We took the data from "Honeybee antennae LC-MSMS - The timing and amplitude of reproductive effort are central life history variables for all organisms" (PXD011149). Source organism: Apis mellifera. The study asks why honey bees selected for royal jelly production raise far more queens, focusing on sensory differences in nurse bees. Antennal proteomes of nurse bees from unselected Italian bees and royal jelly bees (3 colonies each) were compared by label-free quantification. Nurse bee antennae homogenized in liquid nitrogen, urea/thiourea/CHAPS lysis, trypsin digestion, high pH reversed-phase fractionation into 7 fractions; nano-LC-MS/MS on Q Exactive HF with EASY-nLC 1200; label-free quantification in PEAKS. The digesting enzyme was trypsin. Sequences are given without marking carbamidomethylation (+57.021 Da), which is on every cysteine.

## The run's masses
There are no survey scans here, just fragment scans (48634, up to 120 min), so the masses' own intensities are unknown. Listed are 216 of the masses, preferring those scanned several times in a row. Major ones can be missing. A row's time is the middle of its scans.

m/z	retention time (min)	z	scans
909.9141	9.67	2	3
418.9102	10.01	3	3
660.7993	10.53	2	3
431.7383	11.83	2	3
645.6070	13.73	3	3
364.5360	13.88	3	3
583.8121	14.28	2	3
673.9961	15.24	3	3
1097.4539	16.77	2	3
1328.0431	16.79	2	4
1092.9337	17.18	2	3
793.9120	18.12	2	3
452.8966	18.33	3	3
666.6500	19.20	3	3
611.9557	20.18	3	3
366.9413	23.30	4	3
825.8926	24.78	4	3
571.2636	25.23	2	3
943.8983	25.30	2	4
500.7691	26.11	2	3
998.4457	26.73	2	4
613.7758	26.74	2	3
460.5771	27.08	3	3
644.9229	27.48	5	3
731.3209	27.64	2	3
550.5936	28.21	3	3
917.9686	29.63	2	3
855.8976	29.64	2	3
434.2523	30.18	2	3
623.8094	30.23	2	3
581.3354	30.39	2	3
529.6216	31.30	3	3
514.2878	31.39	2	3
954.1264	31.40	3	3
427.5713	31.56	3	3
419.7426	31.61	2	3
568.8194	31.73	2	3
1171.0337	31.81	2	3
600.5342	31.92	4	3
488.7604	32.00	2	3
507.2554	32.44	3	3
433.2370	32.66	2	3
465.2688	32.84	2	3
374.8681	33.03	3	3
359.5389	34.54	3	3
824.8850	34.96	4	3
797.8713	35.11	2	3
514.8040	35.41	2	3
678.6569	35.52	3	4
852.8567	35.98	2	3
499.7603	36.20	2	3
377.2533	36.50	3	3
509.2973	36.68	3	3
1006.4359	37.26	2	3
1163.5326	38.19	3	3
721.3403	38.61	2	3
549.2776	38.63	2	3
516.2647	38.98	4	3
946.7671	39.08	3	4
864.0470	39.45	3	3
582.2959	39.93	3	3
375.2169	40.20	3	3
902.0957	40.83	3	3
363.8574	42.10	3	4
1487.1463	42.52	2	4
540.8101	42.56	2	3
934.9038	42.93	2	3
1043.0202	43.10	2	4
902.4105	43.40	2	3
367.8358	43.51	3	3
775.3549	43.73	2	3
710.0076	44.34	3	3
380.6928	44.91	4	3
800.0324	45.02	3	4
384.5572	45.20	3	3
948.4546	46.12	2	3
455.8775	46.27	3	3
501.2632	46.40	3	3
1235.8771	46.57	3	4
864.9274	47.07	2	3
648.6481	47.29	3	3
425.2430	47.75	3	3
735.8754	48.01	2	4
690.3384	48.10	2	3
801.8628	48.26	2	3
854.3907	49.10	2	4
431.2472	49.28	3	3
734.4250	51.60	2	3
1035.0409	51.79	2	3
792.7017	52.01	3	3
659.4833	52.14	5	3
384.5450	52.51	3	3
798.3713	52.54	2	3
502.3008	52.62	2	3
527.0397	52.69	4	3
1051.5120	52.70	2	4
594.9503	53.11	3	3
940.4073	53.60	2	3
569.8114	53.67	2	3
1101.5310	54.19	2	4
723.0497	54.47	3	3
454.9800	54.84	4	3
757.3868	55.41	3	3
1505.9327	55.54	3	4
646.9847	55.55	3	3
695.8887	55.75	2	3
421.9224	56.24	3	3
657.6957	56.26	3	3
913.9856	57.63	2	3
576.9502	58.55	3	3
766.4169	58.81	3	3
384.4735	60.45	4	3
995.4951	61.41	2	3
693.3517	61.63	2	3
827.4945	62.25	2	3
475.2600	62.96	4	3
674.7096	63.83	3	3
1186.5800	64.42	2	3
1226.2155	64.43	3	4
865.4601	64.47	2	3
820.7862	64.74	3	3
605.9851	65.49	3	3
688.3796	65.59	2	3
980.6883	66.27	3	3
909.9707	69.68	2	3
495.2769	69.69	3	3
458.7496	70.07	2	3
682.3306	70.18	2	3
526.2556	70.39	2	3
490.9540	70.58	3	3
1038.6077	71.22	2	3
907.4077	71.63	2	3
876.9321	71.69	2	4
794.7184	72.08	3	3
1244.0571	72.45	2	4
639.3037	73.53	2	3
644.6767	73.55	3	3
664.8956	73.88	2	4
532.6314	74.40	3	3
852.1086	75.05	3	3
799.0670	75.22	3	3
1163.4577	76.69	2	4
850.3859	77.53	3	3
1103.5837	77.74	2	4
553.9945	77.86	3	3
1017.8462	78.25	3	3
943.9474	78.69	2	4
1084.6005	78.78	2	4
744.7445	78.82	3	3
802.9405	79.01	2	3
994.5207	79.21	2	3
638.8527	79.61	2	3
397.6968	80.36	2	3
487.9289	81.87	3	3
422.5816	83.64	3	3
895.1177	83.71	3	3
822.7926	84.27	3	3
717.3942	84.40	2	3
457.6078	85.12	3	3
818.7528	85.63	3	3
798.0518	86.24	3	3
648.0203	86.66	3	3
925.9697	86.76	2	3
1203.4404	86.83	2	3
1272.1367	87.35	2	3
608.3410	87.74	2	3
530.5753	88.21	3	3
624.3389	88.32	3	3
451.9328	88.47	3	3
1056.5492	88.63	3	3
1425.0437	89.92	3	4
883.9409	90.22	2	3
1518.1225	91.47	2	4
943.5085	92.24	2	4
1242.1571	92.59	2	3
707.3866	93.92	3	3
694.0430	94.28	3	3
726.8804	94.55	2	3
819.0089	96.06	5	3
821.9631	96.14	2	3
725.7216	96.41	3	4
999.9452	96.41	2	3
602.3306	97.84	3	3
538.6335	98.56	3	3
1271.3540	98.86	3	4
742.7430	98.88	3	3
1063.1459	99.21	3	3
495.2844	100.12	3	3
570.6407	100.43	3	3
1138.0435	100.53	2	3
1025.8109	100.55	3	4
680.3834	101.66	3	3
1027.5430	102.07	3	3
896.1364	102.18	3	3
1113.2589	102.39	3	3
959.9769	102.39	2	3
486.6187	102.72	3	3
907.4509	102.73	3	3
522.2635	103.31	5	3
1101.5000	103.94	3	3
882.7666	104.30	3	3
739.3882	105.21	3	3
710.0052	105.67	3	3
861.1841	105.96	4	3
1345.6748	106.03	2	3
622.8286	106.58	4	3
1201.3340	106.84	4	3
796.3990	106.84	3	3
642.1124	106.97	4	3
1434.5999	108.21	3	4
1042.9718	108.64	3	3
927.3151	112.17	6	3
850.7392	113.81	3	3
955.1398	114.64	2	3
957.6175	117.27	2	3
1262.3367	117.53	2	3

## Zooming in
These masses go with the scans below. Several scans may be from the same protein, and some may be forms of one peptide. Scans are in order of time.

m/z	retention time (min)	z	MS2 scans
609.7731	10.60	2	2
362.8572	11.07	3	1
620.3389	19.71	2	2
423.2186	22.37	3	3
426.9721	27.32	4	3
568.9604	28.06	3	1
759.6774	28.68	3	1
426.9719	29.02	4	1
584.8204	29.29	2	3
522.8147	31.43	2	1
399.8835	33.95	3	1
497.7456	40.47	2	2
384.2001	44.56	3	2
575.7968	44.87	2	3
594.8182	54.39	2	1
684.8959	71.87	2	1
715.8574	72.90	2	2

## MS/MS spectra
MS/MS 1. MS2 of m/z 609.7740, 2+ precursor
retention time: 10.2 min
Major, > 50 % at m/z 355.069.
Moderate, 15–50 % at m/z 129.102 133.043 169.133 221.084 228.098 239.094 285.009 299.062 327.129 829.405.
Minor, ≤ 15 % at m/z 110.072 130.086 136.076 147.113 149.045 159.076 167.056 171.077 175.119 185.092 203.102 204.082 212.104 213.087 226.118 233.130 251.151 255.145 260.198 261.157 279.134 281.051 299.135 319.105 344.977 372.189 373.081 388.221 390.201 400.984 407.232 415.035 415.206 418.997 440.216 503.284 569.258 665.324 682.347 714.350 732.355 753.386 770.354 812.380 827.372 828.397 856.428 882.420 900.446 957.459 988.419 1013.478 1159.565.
Peptide call: TGCAPNDLENK
Chance of being right: 99%
Protein: Viral IAP-associated factor homolog (100577876, A0A7M7IPN7)
Explained peaks: 129.102 -> y1-H2O; 130.086 -> y1-NH3; 133.043 -> imm(C(cam)); 147.113 -> y1; 159.076 -> b2; 261.157 -> y2; 319.105 -> b3; 327.129 -> internal PND; 372.189 -> y3-H2O; 390.201 -> y3; 415.206 -> y7++; 440.216 -> internal PNDL; 503.284 -> y4; 569.258 -> internal PNDLE; 714.350 -> y6-H2O; 732.355 -> y6; 812.380 -> y7-NH3; 829.405 -> y7; 900.446 -> y8

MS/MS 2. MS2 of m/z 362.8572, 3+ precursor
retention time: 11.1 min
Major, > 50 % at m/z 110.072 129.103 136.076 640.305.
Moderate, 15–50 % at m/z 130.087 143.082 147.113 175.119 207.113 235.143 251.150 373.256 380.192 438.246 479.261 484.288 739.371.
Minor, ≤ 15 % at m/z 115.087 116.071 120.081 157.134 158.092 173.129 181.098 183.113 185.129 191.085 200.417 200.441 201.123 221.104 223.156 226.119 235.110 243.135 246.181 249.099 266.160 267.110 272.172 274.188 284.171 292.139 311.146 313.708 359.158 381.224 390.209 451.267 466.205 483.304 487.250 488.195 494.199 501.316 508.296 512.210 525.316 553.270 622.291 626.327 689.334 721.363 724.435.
Peptide call: IAYVSDGPHK
Chance of being right: 99%
Protein: Large ribosomal subunit protein eL14 (LOC409290, A0A7M7GQD8)
Explained peaks: 110.072 -> imm(H); 129.103 -> y1-H2O; 130.087 -> y1-NH3; 136.076 -> imm(Y); 147.113 -> y1; 157.134 -> a2; 185.129 -> b2; 207.113 -> internal AY-CO; 235.110 -> internal AY; 266.160 -> y2-H2O; 284.171 -> y2; 292.139 -> internal GPH; 359.158 -> internal VSDG; 381.224 -> y3; 438.246 -> y4; 553.270 -> y5; 622.291 -> y6-H2O; 640.305 -> y6; 721.363 -> y7-H2O; 739.371 -> y7

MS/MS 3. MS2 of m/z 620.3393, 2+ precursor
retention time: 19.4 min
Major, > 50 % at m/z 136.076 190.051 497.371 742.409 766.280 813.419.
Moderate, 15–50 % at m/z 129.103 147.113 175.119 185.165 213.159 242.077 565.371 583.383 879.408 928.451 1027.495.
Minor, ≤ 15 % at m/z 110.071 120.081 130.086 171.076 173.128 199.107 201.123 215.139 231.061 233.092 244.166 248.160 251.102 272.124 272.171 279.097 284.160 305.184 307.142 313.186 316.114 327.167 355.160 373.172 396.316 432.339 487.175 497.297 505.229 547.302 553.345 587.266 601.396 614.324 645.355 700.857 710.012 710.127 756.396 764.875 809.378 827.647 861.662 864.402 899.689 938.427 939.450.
Peptide call: VLVDGPSSNVPR
Chance of being right: 99%
Protein: Large ribosomal subunit protein eL14 (LOC409290, A0A7M7GQD8)
Explained peaks: 175.119 -> y1; 185.165 -> a2; 213.159 -> b2; 272.124 -> internal VDG; 272.171 -> y2; 756.396 -> y7; 813.419 -> y8; 928.451 -> y9

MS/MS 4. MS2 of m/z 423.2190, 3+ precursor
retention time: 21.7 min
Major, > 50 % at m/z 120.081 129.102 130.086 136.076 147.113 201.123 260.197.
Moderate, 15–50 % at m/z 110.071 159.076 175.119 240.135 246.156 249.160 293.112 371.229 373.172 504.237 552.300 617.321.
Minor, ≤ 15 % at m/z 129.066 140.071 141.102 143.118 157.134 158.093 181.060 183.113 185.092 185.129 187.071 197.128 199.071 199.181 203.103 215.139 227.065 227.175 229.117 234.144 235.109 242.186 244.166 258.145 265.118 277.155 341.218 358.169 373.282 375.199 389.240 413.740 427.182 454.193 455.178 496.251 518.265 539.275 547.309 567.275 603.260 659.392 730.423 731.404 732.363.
Peptide call: TEKEDLYEIK
Chance of being right: 99%
Protein: NADH dehydrogenase [ubiquinone] 1 beta subcomplex subunit 11, mitochondrial (LOC724719, A0A7M7GXU4)
Explained peaks: 129.102 -> y1-H2O; 130.086 -> y1-NH3; 136.076 -> imm(Y); 147.113 -> y1; 203.103 -> a2; 242.186 -> y2-H2O; 260.197 -> y2; 371.229 -> y3-H2O; 373.172 -> internal KED; 389.240 -> y3; 552.300 -> y4; 603.260 -> b5

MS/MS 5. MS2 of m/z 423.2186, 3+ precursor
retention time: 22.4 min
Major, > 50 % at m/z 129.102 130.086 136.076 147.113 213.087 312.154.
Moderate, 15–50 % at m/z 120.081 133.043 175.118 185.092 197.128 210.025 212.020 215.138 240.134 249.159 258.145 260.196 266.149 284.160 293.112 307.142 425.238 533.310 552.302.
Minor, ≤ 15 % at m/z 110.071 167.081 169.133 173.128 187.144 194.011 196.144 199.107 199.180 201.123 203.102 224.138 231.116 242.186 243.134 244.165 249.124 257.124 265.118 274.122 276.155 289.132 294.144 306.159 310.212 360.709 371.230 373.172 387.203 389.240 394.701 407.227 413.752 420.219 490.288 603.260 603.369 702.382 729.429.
The same precursor as scan 4. The peaks in common include scan 4's b5, y1, y2, y3 and y4.
Peptide call: TEKEDLYEIK
Chance of being right: 99%
Protein: NADH dehydrogenase [ubiquinone] 1 beta subcomplex subunit 11, mitochondrial (LOC724719, A0A7M7GXU4)
Explained peaks: 129.102 -> y1-H2O; 130.086 -> y1-NH3; 136.076 -> imm(Y); 147.113 -> y1; 203.102 -> a2; 213.087 -> b2-H2O; 242.186 -> y2-H2O; 260.196 -> y2; 371.230 -> y3-H2O; 373.172 -> internal KED; 389.240 -> y3; 552.302 -> y4; 603.260 -> b5

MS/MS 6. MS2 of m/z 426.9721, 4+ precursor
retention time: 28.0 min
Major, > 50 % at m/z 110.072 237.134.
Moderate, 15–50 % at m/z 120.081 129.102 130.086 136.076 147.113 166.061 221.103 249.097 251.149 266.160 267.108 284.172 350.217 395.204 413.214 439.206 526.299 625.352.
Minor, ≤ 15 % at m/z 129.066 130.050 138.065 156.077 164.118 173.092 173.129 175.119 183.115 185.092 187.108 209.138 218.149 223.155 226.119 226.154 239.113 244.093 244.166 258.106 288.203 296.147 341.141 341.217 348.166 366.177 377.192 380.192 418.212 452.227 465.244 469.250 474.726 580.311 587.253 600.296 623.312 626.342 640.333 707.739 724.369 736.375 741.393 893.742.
Peptide call: VHLDKNEQTNIEHK
Chance of being right: 99%
Protein: 40S ribosomal protein S7 (552564, A0A7M7RB16)
Explained peaks: 110.072 -> imm(H); 129.102 -> y1-H2O; 130.086 -> y1-NH3; 147.113 -> y1; 209.138 -> a2; 223.155 -> internal HL-CO; 237.134 -> b2; 239.113 -> internal EH-CO; 244.093 -> internal NE; 249.097 -> internal EH-H2O; 251.149 -> internal HL; 258.106 -> internal EQ; 266.160 -> y2-H2O; 267.108 -> internal EH; 284.172 -> y2; 350.217 -> b3; 366.177 -> internal HLD; 380.192 -> internal IEH; 395.204 -> y3-H2O; 413.214 -> y3; 465.244 -> b4; 526.299 -> y4; 623.312 -> y5-NH3; 640.333 -> y5; 724.369 -> y6-NH3; 741.393 -> y6

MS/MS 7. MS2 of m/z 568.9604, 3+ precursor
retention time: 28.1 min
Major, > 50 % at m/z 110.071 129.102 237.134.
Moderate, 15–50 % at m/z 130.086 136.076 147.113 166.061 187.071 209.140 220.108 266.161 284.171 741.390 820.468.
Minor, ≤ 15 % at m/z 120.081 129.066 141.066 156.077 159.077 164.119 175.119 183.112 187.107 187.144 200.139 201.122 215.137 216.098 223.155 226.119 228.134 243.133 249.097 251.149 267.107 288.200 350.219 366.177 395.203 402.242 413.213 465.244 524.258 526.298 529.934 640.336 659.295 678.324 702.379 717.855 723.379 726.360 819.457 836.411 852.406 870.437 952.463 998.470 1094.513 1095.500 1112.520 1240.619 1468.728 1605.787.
The same neutral mass as scan 6, at another charge and at about the same time. Recurring here: scan 6's b3, b4, y1, y2, y3, y4, y5 and y6.
Peptide call: VHLDKNEQTNIEHK
Chance of being right: 99%
Protein: 40S ribosomal protein S7 (552564, A0A7M7RB16)
Explained peaks: 110.071 -> imm(H); 129.102 -> y1-H2O; 130.086 -> y1-NH3; 147.113 -> y1; 200.139 -> internal NI-CO; 209.140 -> a2; 215.137 -> internal IE-CO; 216.098 -> internal TN; 223.155 -> internal HL-CO; 228.134 -> internal NI; 237.134 -> b2; 243.133 -> internal IE; 249.097 -> internal EH-H2O; 251.149 -> internal HL; 266.161 -> y2-H2O; 267.107 -> internal EH; 284.171 -> y2; 350.219 -> b3; 366.177 -> internal HLD; 395.203 -> y3-H2O; 413.213 -> y3; 465.244 -> b4; 524.258 -> b9-H2O++; 526.298 -> y4; 640.336 -> y5; 678.324 -> y11++; 723.379 -> y6-H2O; 726.360 -> y12-NH3++; 741.390 -> y6; 836.411 -> b7; 852.406 -> y7-NH3; 1094.513 -> y9-H2O; 1095.500 -> y9-NH3; 1112.520 -> y9; 1240.619 -> y10; 1468.728 -> y12; 1605.787 -> y13

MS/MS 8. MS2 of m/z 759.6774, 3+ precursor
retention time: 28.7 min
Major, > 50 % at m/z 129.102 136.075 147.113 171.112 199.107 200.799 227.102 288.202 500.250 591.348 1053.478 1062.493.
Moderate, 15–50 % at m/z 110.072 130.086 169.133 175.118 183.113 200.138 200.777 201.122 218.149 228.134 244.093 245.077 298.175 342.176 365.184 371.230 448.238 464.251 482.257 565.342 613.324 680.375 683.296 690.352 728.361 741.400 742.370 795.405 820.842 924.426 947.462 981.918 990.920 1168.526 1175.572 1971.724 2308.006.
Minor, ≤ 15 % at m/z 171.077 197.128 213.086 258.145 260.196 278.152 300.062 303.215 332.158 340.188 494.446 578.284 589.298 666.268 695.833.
Peptide call: TPVPEINNDEDEEDDVYRK
Chance of being right: 99%
Protein: Uncharacterized protein PF11_0207 (100578519, A0A7M7GFK9)
Explained peaks: 129.102 -> y1-H2O; 130.086 -> y1-NH3; 136.075 -> imm(Y); 147.113 -> y1; 171.112 -> a2; 199.107 -> b2; 298.175 -> b3; 303.215 -> y2; 340.188 -> internal PEI; 565.342 -> y4; 680.375 -> y5; 683.296 -> internal PEINND; 795.405 -> y6; 820.842 -> y13++; 924.426 -> y7; 981.918 -> y16-NH3++; 1053.478 -> y8; 1168.526 -> y9
Likely also present: INNLDEQLETEAK (2+, m/z 758.88): 218.149 -> y2; 228.134 -> b2; 342.176 -> b3; 448.238 -> y4; 947.462 -> y8; 1062.493 -> y9; 1175.572 -> y10

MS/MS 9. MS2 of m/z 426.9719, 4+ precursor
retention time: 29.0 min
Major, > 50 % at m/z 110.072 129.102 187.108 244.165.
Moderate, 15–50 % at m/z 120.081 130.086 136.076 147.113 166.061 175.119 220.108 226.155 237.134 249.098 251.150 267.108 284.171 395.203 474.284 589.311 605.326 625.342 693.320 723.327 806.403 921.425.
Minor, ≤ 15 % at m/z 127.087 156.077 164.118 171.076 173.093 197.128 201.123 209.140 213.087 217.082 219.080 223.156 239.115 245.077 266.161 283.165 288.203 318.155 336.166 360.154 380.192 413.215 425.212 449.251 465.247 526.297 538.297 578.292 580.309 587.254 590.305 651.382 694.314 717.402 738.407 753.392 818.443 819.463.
The same precursor as scan 6. Shared peaks include scan 6's b2, b4, y1, y2, y3 and y4.
Peptide call: VHLDKNEQTNIEHK
Chance of being right: 90%
Protein: 40S ribosomal protein S7 (552564, A0A7M7RB16)
Explained peaks: 110.072 -> imm(H); 129.102 -> y1-H2O; 130.086 -> y1-NH3; 147.113 -> y1; 209.140 -> a2; 237.134 -> b2; 266.161 -> y2-H2O; 284.171 -> y2; 380.192 -> internal IEH; 395.203 -> y3-H2O; 413.215 -> y3; 465.247 -> b4; 526.297 -> y4

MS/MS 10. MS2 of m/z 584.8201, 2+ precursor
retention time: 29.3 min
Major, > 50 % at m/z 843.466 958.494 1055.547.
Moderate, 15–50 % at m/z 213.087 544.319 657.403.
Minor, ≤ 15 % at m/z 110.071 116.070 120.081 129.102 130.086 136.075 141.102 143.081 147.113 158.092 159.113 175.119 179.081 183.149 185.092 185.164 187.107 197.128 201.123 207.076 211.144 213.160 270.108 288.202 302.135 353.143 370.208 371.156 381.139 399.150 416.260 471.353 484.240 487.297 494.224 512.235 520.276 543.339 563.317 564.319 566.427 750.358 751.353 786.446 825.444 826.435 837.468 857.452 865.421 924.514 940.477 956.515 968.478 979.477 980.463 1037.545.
Peptide call: IPDGELGAQLR
Chance of being right: 99%
Protein: Eukaryotic translation initiation factor 5A (LOC552572, A0A7M7L1T2)
Explained peaks: 158.092 -> y1-NH3; 175.119 -> y1; 183.149 -> a2; 185.092 -> internal PD-CO; 211.144 -> b2; 213.087 -> internal PD; 270.108 -> internal PDG; 288.202 -> y2; 370.208 -> internal LGAQ; 399.150 -> internal PDGE; 416.260 -> y3; 484.240 -> a5; 487.297 -> y4; 494.224 -> b5-H2O; 512.235 -> b5; 544.319 -> y5; 657.403 -> y6; 786.446 -> y7; 826.435 -> y8-NH3; 843.466 -> y8; 940.477 -> y9-H2O; 958.494 -> y9; 1037.545 -> y10-H2O; 1055.547 -> y10

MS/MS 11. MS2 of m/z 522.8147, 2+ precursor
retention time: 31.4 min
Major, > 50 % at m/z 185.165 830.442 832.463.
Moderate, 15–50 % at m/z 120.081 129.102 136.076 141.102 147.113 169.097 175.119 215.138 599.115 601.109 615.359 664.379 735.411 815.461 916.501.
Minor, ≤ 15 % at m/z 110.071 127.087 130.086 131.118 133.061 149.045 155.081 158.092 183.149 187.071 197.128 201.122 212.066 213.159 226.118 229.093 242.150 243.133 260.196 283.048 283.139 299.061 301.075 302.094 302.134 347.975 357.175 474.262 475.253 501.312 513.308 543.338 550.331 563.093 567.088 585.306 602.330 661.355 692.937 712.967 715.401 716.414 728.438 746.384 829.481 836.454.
Peptide call: VIPANVYLR
Chance of being right: 99%
Protein: Protein N-terminal glutamine amidohydrolase (725501, A0A7M7GLD1)
Explained peaks: 136.076 -> imm(Y); 158.092 -> y1-NH3; 175.119 -> y1; 185.165 -> a2; 213.159 -> b2; 283.139 -> internal PAN; 550.331 -> y4; 664.379 -> y5; 735.411 -> y6; 832.463 -> y7

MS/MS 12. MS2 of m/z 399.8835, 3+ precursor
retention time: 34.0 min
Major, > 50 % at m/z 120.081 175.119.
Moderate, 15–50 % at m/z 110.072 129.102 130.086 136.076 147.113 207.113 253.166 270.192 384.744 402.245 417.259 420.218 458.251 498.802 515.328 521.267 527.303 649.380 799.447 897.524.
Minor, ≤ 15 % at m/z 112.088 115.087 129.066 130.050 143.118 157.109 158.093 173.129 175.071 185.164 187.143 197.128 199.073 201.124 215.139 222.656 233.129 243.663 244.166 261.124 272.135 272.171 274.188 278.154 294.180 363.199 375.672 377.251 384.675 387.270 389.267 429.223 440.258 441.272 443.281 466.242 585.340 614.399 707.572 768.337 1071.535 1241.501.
Peptide call: IRFPYTGSTR
Chance of being right: 99%
Protein: Large ribosomal subunit protein eL14 (LOC409290, A0A7M7GQD8)
Explained peaks: 112.088 -> imm(R-NH3); 120.081 -> imm(F); 136.076 -> imm(Y); 157.109 -> y1-H2O; 158.093 -> y1-NH3; 175.119 -> y1; 253.166 -> b2-NH3; 270.192 -> b2; 363.199 -> y3; 389.267 -> a3; 417.259 -> b3; 420.218 -> y4; 521.267 -> y5
Likely also present: KYPPVVILNR (3+, m/z 400.25): 402.245 -> y3; 515.328 -> y4; 585.340 -> b5; 614.399 -> y5

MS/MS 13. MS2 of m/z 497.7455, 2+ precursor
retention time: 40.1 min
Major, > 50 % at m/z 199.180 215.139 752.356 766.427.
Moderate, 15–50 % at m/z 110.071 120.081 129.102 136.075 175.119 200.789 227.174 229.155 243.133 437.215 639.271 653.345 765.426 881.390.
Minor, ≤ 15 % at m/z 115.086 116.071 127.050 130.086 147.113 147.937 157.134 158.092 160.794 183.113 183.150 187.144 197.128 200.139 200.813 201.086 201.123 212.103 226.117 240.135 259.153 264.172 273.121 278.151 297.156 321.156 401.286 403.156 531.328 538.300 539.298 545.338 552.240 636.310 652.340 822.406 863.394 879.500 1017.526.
Peptide call: LELSDFDR
Chance of being right: 99%
Protein: Large ribosomal subunit protein eL14 (LOC409290, A0A7M7GQD8)
Explained peaks: 120.081 -> imm(F); 158.092 -> y1-NH3; 175.119 -> y1; 183.113 -> internal LS-H2O; 201.123 -> internal LS; 215.139 -> a2; 243.133 -> b2; 273.121 -> y2-NH3; 437.215 -> y3; 552.240 -> y4; 639.271 -> y5; 752.356 -> y6; 863.394 -> y7-H2O; 881.390 -> y7

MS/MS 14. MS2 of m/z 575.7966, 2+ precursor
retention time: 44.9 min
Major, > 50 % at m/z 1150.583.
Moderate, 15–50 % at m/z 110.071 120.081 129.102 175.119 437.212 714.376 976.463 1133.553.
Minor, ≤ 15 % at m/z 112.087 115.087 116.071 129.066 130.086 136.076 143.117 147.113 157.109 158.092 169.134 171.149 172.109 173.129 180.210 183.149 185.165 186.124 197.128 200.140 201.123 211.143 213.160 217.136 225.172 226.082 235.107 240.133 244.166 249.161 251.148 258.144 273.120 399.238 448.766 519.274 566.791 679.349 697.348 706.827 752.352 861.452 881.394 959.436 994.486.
Against scan 13, this peptide measures about 156.10 Da heavier. Shared peaks include scan 13's y1, y3, y6 and y7. Moved by the same mass: that scan's b2 to 399.238 (b3 here).
Peptide call: RLELSDFDR
Chance of being right: 99%
Protein: Large ribosomal subunit protein eL14 (LOC409290, A0A7M7GQD8)
Explained peaks: 112.087 -> imm(R-NH3); 120.081 -> imm(F); 157.109 -> y1-H2O; 158.092 -> y1-NH3; 173.129 -> internal LS-CO; 175.119 -> y1; 201.123 -> internal LS; 273.120 -> y2-NH3; 399.238 -> b3; 437.212 -> y3; 566.791 -> p-H2O++; 697.348 -> b6-NH3; 714.376 -> b6; 752.352 -> y6; 861.452 -> b7; 881.394 -> y7; 959.436 -> b8-NH3; 976.463 -> b8; 994.486 -> y8; 1150.583 -> p

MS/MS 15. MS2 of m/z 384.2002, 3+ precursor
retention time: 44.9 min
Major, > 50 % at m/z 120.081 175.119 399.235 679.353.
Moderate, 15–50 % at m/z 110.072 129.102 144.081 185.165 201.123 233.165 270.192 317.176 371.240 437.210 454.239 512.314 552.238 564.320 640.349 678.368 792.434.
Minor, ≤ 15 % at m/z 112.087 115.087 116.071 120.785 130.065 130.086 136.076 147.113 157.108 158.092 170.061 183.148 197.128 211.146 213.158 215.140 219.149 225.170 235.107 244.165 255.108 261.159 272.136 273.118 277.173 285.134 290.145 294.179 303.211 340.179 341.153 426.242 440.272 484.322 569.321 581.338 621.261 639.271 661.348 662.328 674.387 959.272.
Same neutral mass as scan 14, at another charge and at about the same time. The peaks in common include that scan's b3, y1 and y3.
Peptide call: RLELSDFDR
Chance of being right: 99%
Protein: Large ribosomal subunit protein eL14 (LOC409290, A0A7M7GQD8)
Explained peaks: 112.087 -> imm(R-NH3); 120.081 -> imm(F); 157.108 -> y1-H2O; 158.092 -> y1-NH3; 175.119 -> y1; 201.123 -> internal LS; 270.192 -> b2; 272.136 -> y2-H2O; 273.118 -> y2-NH3; 290.145 -> y2; 371.240 -> a3; 399.235 -> b3; 437.210 -> y3; 484.322 -> a4; 512.314 -> b4; 552.238 -> y4; 581.338 -> b5-H2O; 621.261 -> y5-H2O; 639.271 -> y5

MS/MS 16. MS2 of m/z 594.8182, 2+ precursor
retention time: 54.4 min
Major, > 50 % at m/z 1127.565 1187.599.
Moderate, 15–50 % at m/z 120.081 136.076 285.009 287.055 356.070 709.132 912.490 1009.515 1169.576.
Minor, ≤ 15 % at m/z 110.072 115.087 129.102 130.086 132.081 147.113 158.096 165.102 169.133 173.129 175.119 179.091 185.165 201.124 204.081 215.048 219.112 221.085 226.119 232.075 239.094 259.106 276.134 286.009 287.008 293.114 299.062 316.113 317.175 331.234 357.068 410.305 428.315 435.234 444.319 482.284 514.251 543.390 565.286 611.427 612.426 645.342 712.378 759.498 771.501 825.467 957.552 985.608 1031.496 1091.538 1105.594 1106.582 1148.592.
Peptide call: ACGEEVVIAIK
Chance of being right: 90%
Protein: Eukaryotic translation initiation factor 5A (LOC552572, A0A7M7L1T2)
Explained peaks: 129.102 -> y1-H2O; 130.086 -> y1-NH3; 147.113 -> y1; 204.081 -> a2; 232.075 -> b2; 331.234 -> y3; 444.319 -> y4; 543.390 -> y5; 771.501 -> y7; 957.552 -> y9

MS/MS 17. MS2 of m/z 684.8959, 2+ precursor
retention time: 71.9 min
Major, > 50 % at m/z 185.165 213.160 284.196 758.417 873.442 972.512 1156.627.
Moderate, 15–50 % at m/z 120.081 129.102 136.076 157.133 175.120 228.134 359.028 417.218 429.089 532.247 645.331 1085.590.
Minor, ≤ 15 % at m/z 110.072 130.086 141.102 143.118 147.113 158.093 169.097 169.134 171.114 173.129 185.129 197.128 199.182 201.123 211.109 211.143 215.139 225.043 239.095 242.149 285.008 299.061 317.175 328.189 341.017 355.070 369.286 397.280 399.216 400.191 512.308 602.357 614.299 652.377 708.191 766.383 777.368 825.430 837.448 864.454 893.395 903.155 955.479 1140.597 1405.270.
Peptide call: LVAIVDIIDQNR
Chance of being right: 99%
Protein: Large ribosomal subunit protein eL14 (LOC409290, A0A7M7GQD8)
Explained peaks: 143.118 -> internal VA-CO; 157.133 -> internal AI-CO; 158.093 -> y1-NH3; 171.114 -> internal VA; 175.120 -> y1; 185.129 -> internal AI; 185.165 -> a2; 213.160 -> b2; 284.196 -> b3; 328.189 -> internal IVD; 369.286 -> a4; 397.280 -> b4; 400.191 -> y3-NH3; 417.218 -> y3; 532.247 -> y4; 645.331 -> y5; 758.417 -> y6; 873.442 -> y7; 955.479 -> y8-NH3; 972.512 -> y8; 1085.590 -> y9; 1156.627 -> y10

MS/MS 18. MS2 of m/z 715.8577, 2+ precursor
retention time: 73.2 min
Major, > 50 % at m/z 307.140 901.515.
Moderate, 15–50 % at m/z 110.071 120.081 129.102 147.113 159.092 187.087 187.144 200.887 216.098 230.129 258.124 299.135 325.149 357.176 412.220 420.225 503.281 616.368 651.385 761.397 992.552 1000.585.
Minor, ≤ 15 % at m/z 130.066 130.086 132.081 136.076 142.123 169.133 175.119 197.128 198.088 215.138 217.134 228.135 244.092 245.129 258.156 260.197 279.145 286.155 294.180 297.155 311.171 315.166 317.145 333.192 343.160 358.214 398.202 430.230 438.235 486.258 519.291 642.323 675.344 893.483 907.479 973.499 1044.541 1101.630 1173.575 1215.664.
Peptide call: AWEAANINDLWK
Chance of being right: 99%
Protein: Large ribosomal subunit protein eL14 (LOC409290, A0A7M7GQD8)
Explained peaks: 129.102 -> y1-H2O; 130.086 -> y1-NH3; 147.113 -> y1; 159.092 -> imm(W); 230.129 -> a2; 258.124 -> b2; 333.192 -> y2; 675.344 -> y5; 973.499 -> y8; 1044.541 -> y9; 1173.575 -> y10
Likely also present: LTNTVWVLNELK (2+, m/z 715.41): 215.138 -> b2; 260.197 -> y2; 430.230 -> b4; 503.281 -> y4; 616.368 -> y5; 901.515 -> y7; 1000.585 -> y8; 1101.630 -> y9; 1215.664 -> y10

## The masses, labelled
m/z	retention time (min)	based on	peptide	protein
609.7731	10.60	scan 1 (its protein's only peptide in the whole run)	TGCAPNDLENK	Viral IAP-associated factor homolog (A0A7M7IPN7) (rests on one peptide)
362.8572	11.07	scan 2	IAYVSDGPHK	Large ribosomal subunit protein eL14 (A0A7M7GQD8)
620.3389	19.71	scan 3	VLVDGPSSNVPR	Large ribosomal subunit protein eL14 (A0A7M7GQD8)
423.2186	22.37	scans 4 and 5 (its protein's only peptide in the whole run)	TEKEDLYEIK	NADH dehydrogenase [ubiquinone] 1 beta subcomplex subunit 11, mitochondrial (A0A7M7GXU4) (rests on one peptide)
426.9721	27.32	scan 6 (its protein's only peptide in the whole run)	VHLDKNEQTNIEHK	40S ribosomal protein S7 (A0A7M7RB16) (rests on one peptide)
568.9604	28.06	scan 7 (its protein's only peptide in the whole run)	VHLDKNEQTNIEHK	40S ribosomal protein S7 (A0A7M7RB16) (rests on one peptide)
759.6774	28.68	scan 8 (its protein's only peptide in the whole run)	TPVPEINNDEDEEDDVYRK	Uncharacterized protein PF11_0207 (A0A7M7GFK9) (rests on one peptide)
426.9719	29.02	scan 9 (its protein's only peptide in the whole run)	VHLDKNEQTNIEHK	40S ribosomal protein S7 (A0A7M7RB16) (rests on one peptide)
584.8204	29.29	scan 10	IPDGELGAQLR	Eukaryotic translation initiation factor 5A (A0A7M7L1T2)
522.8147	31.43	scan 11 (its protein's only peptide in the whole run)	VIPANVYLR	Protein N-terminal glutamine amidohydrolase (A0A7M7GLD1) (rests on one peptide)
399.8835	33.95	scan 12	IRFPYTGSTR	Large ribosomal subunit protein eL14 (A0A7M7GQD8)
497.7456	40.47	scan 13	LELSDFDR	Large ribosomal subunit protein eL14 (A0A7M7GQD8)
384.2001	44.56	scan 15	RLELSDFDR	Large ribosomal subunit protein eL14 (A0A7M7GQD8)
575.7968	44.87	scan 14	RLELSDFDR	Large ribosomal subunit protein eL14 (A0A7M7GQD8)
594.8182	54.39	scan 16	ACGEEVVIAIK	Eukaryotic translation initiation factor 5A (A0A7M7L1T2)
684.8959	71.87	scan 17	LVAIVDIIDQNR	Large ribosomal subunit protein eL14 (A0A7M7GQD8)
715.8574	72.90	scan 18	AWEAANINDLWK	Large ribosomal subunit protein eL14 (A0A7M7GQD8)

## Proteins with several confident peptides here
- Scans 2, 3, 12, 13, 14, 15, 17 and 18: 7 peptides of Large ribosomal subunit protein eL14 (LOC409290, A0A7M7GQD8). These scans cover residues 12-21, 24-47, 62-71, 76-87 and 101-109 of its 149 residues.
- Scans 10 and 16: 2 peptides of Eukaryotic translation initiation factor 5A (LOC552572, A0A7M7L1T2). These scans cover residues 117-127 and 143-153 of its 160 residues.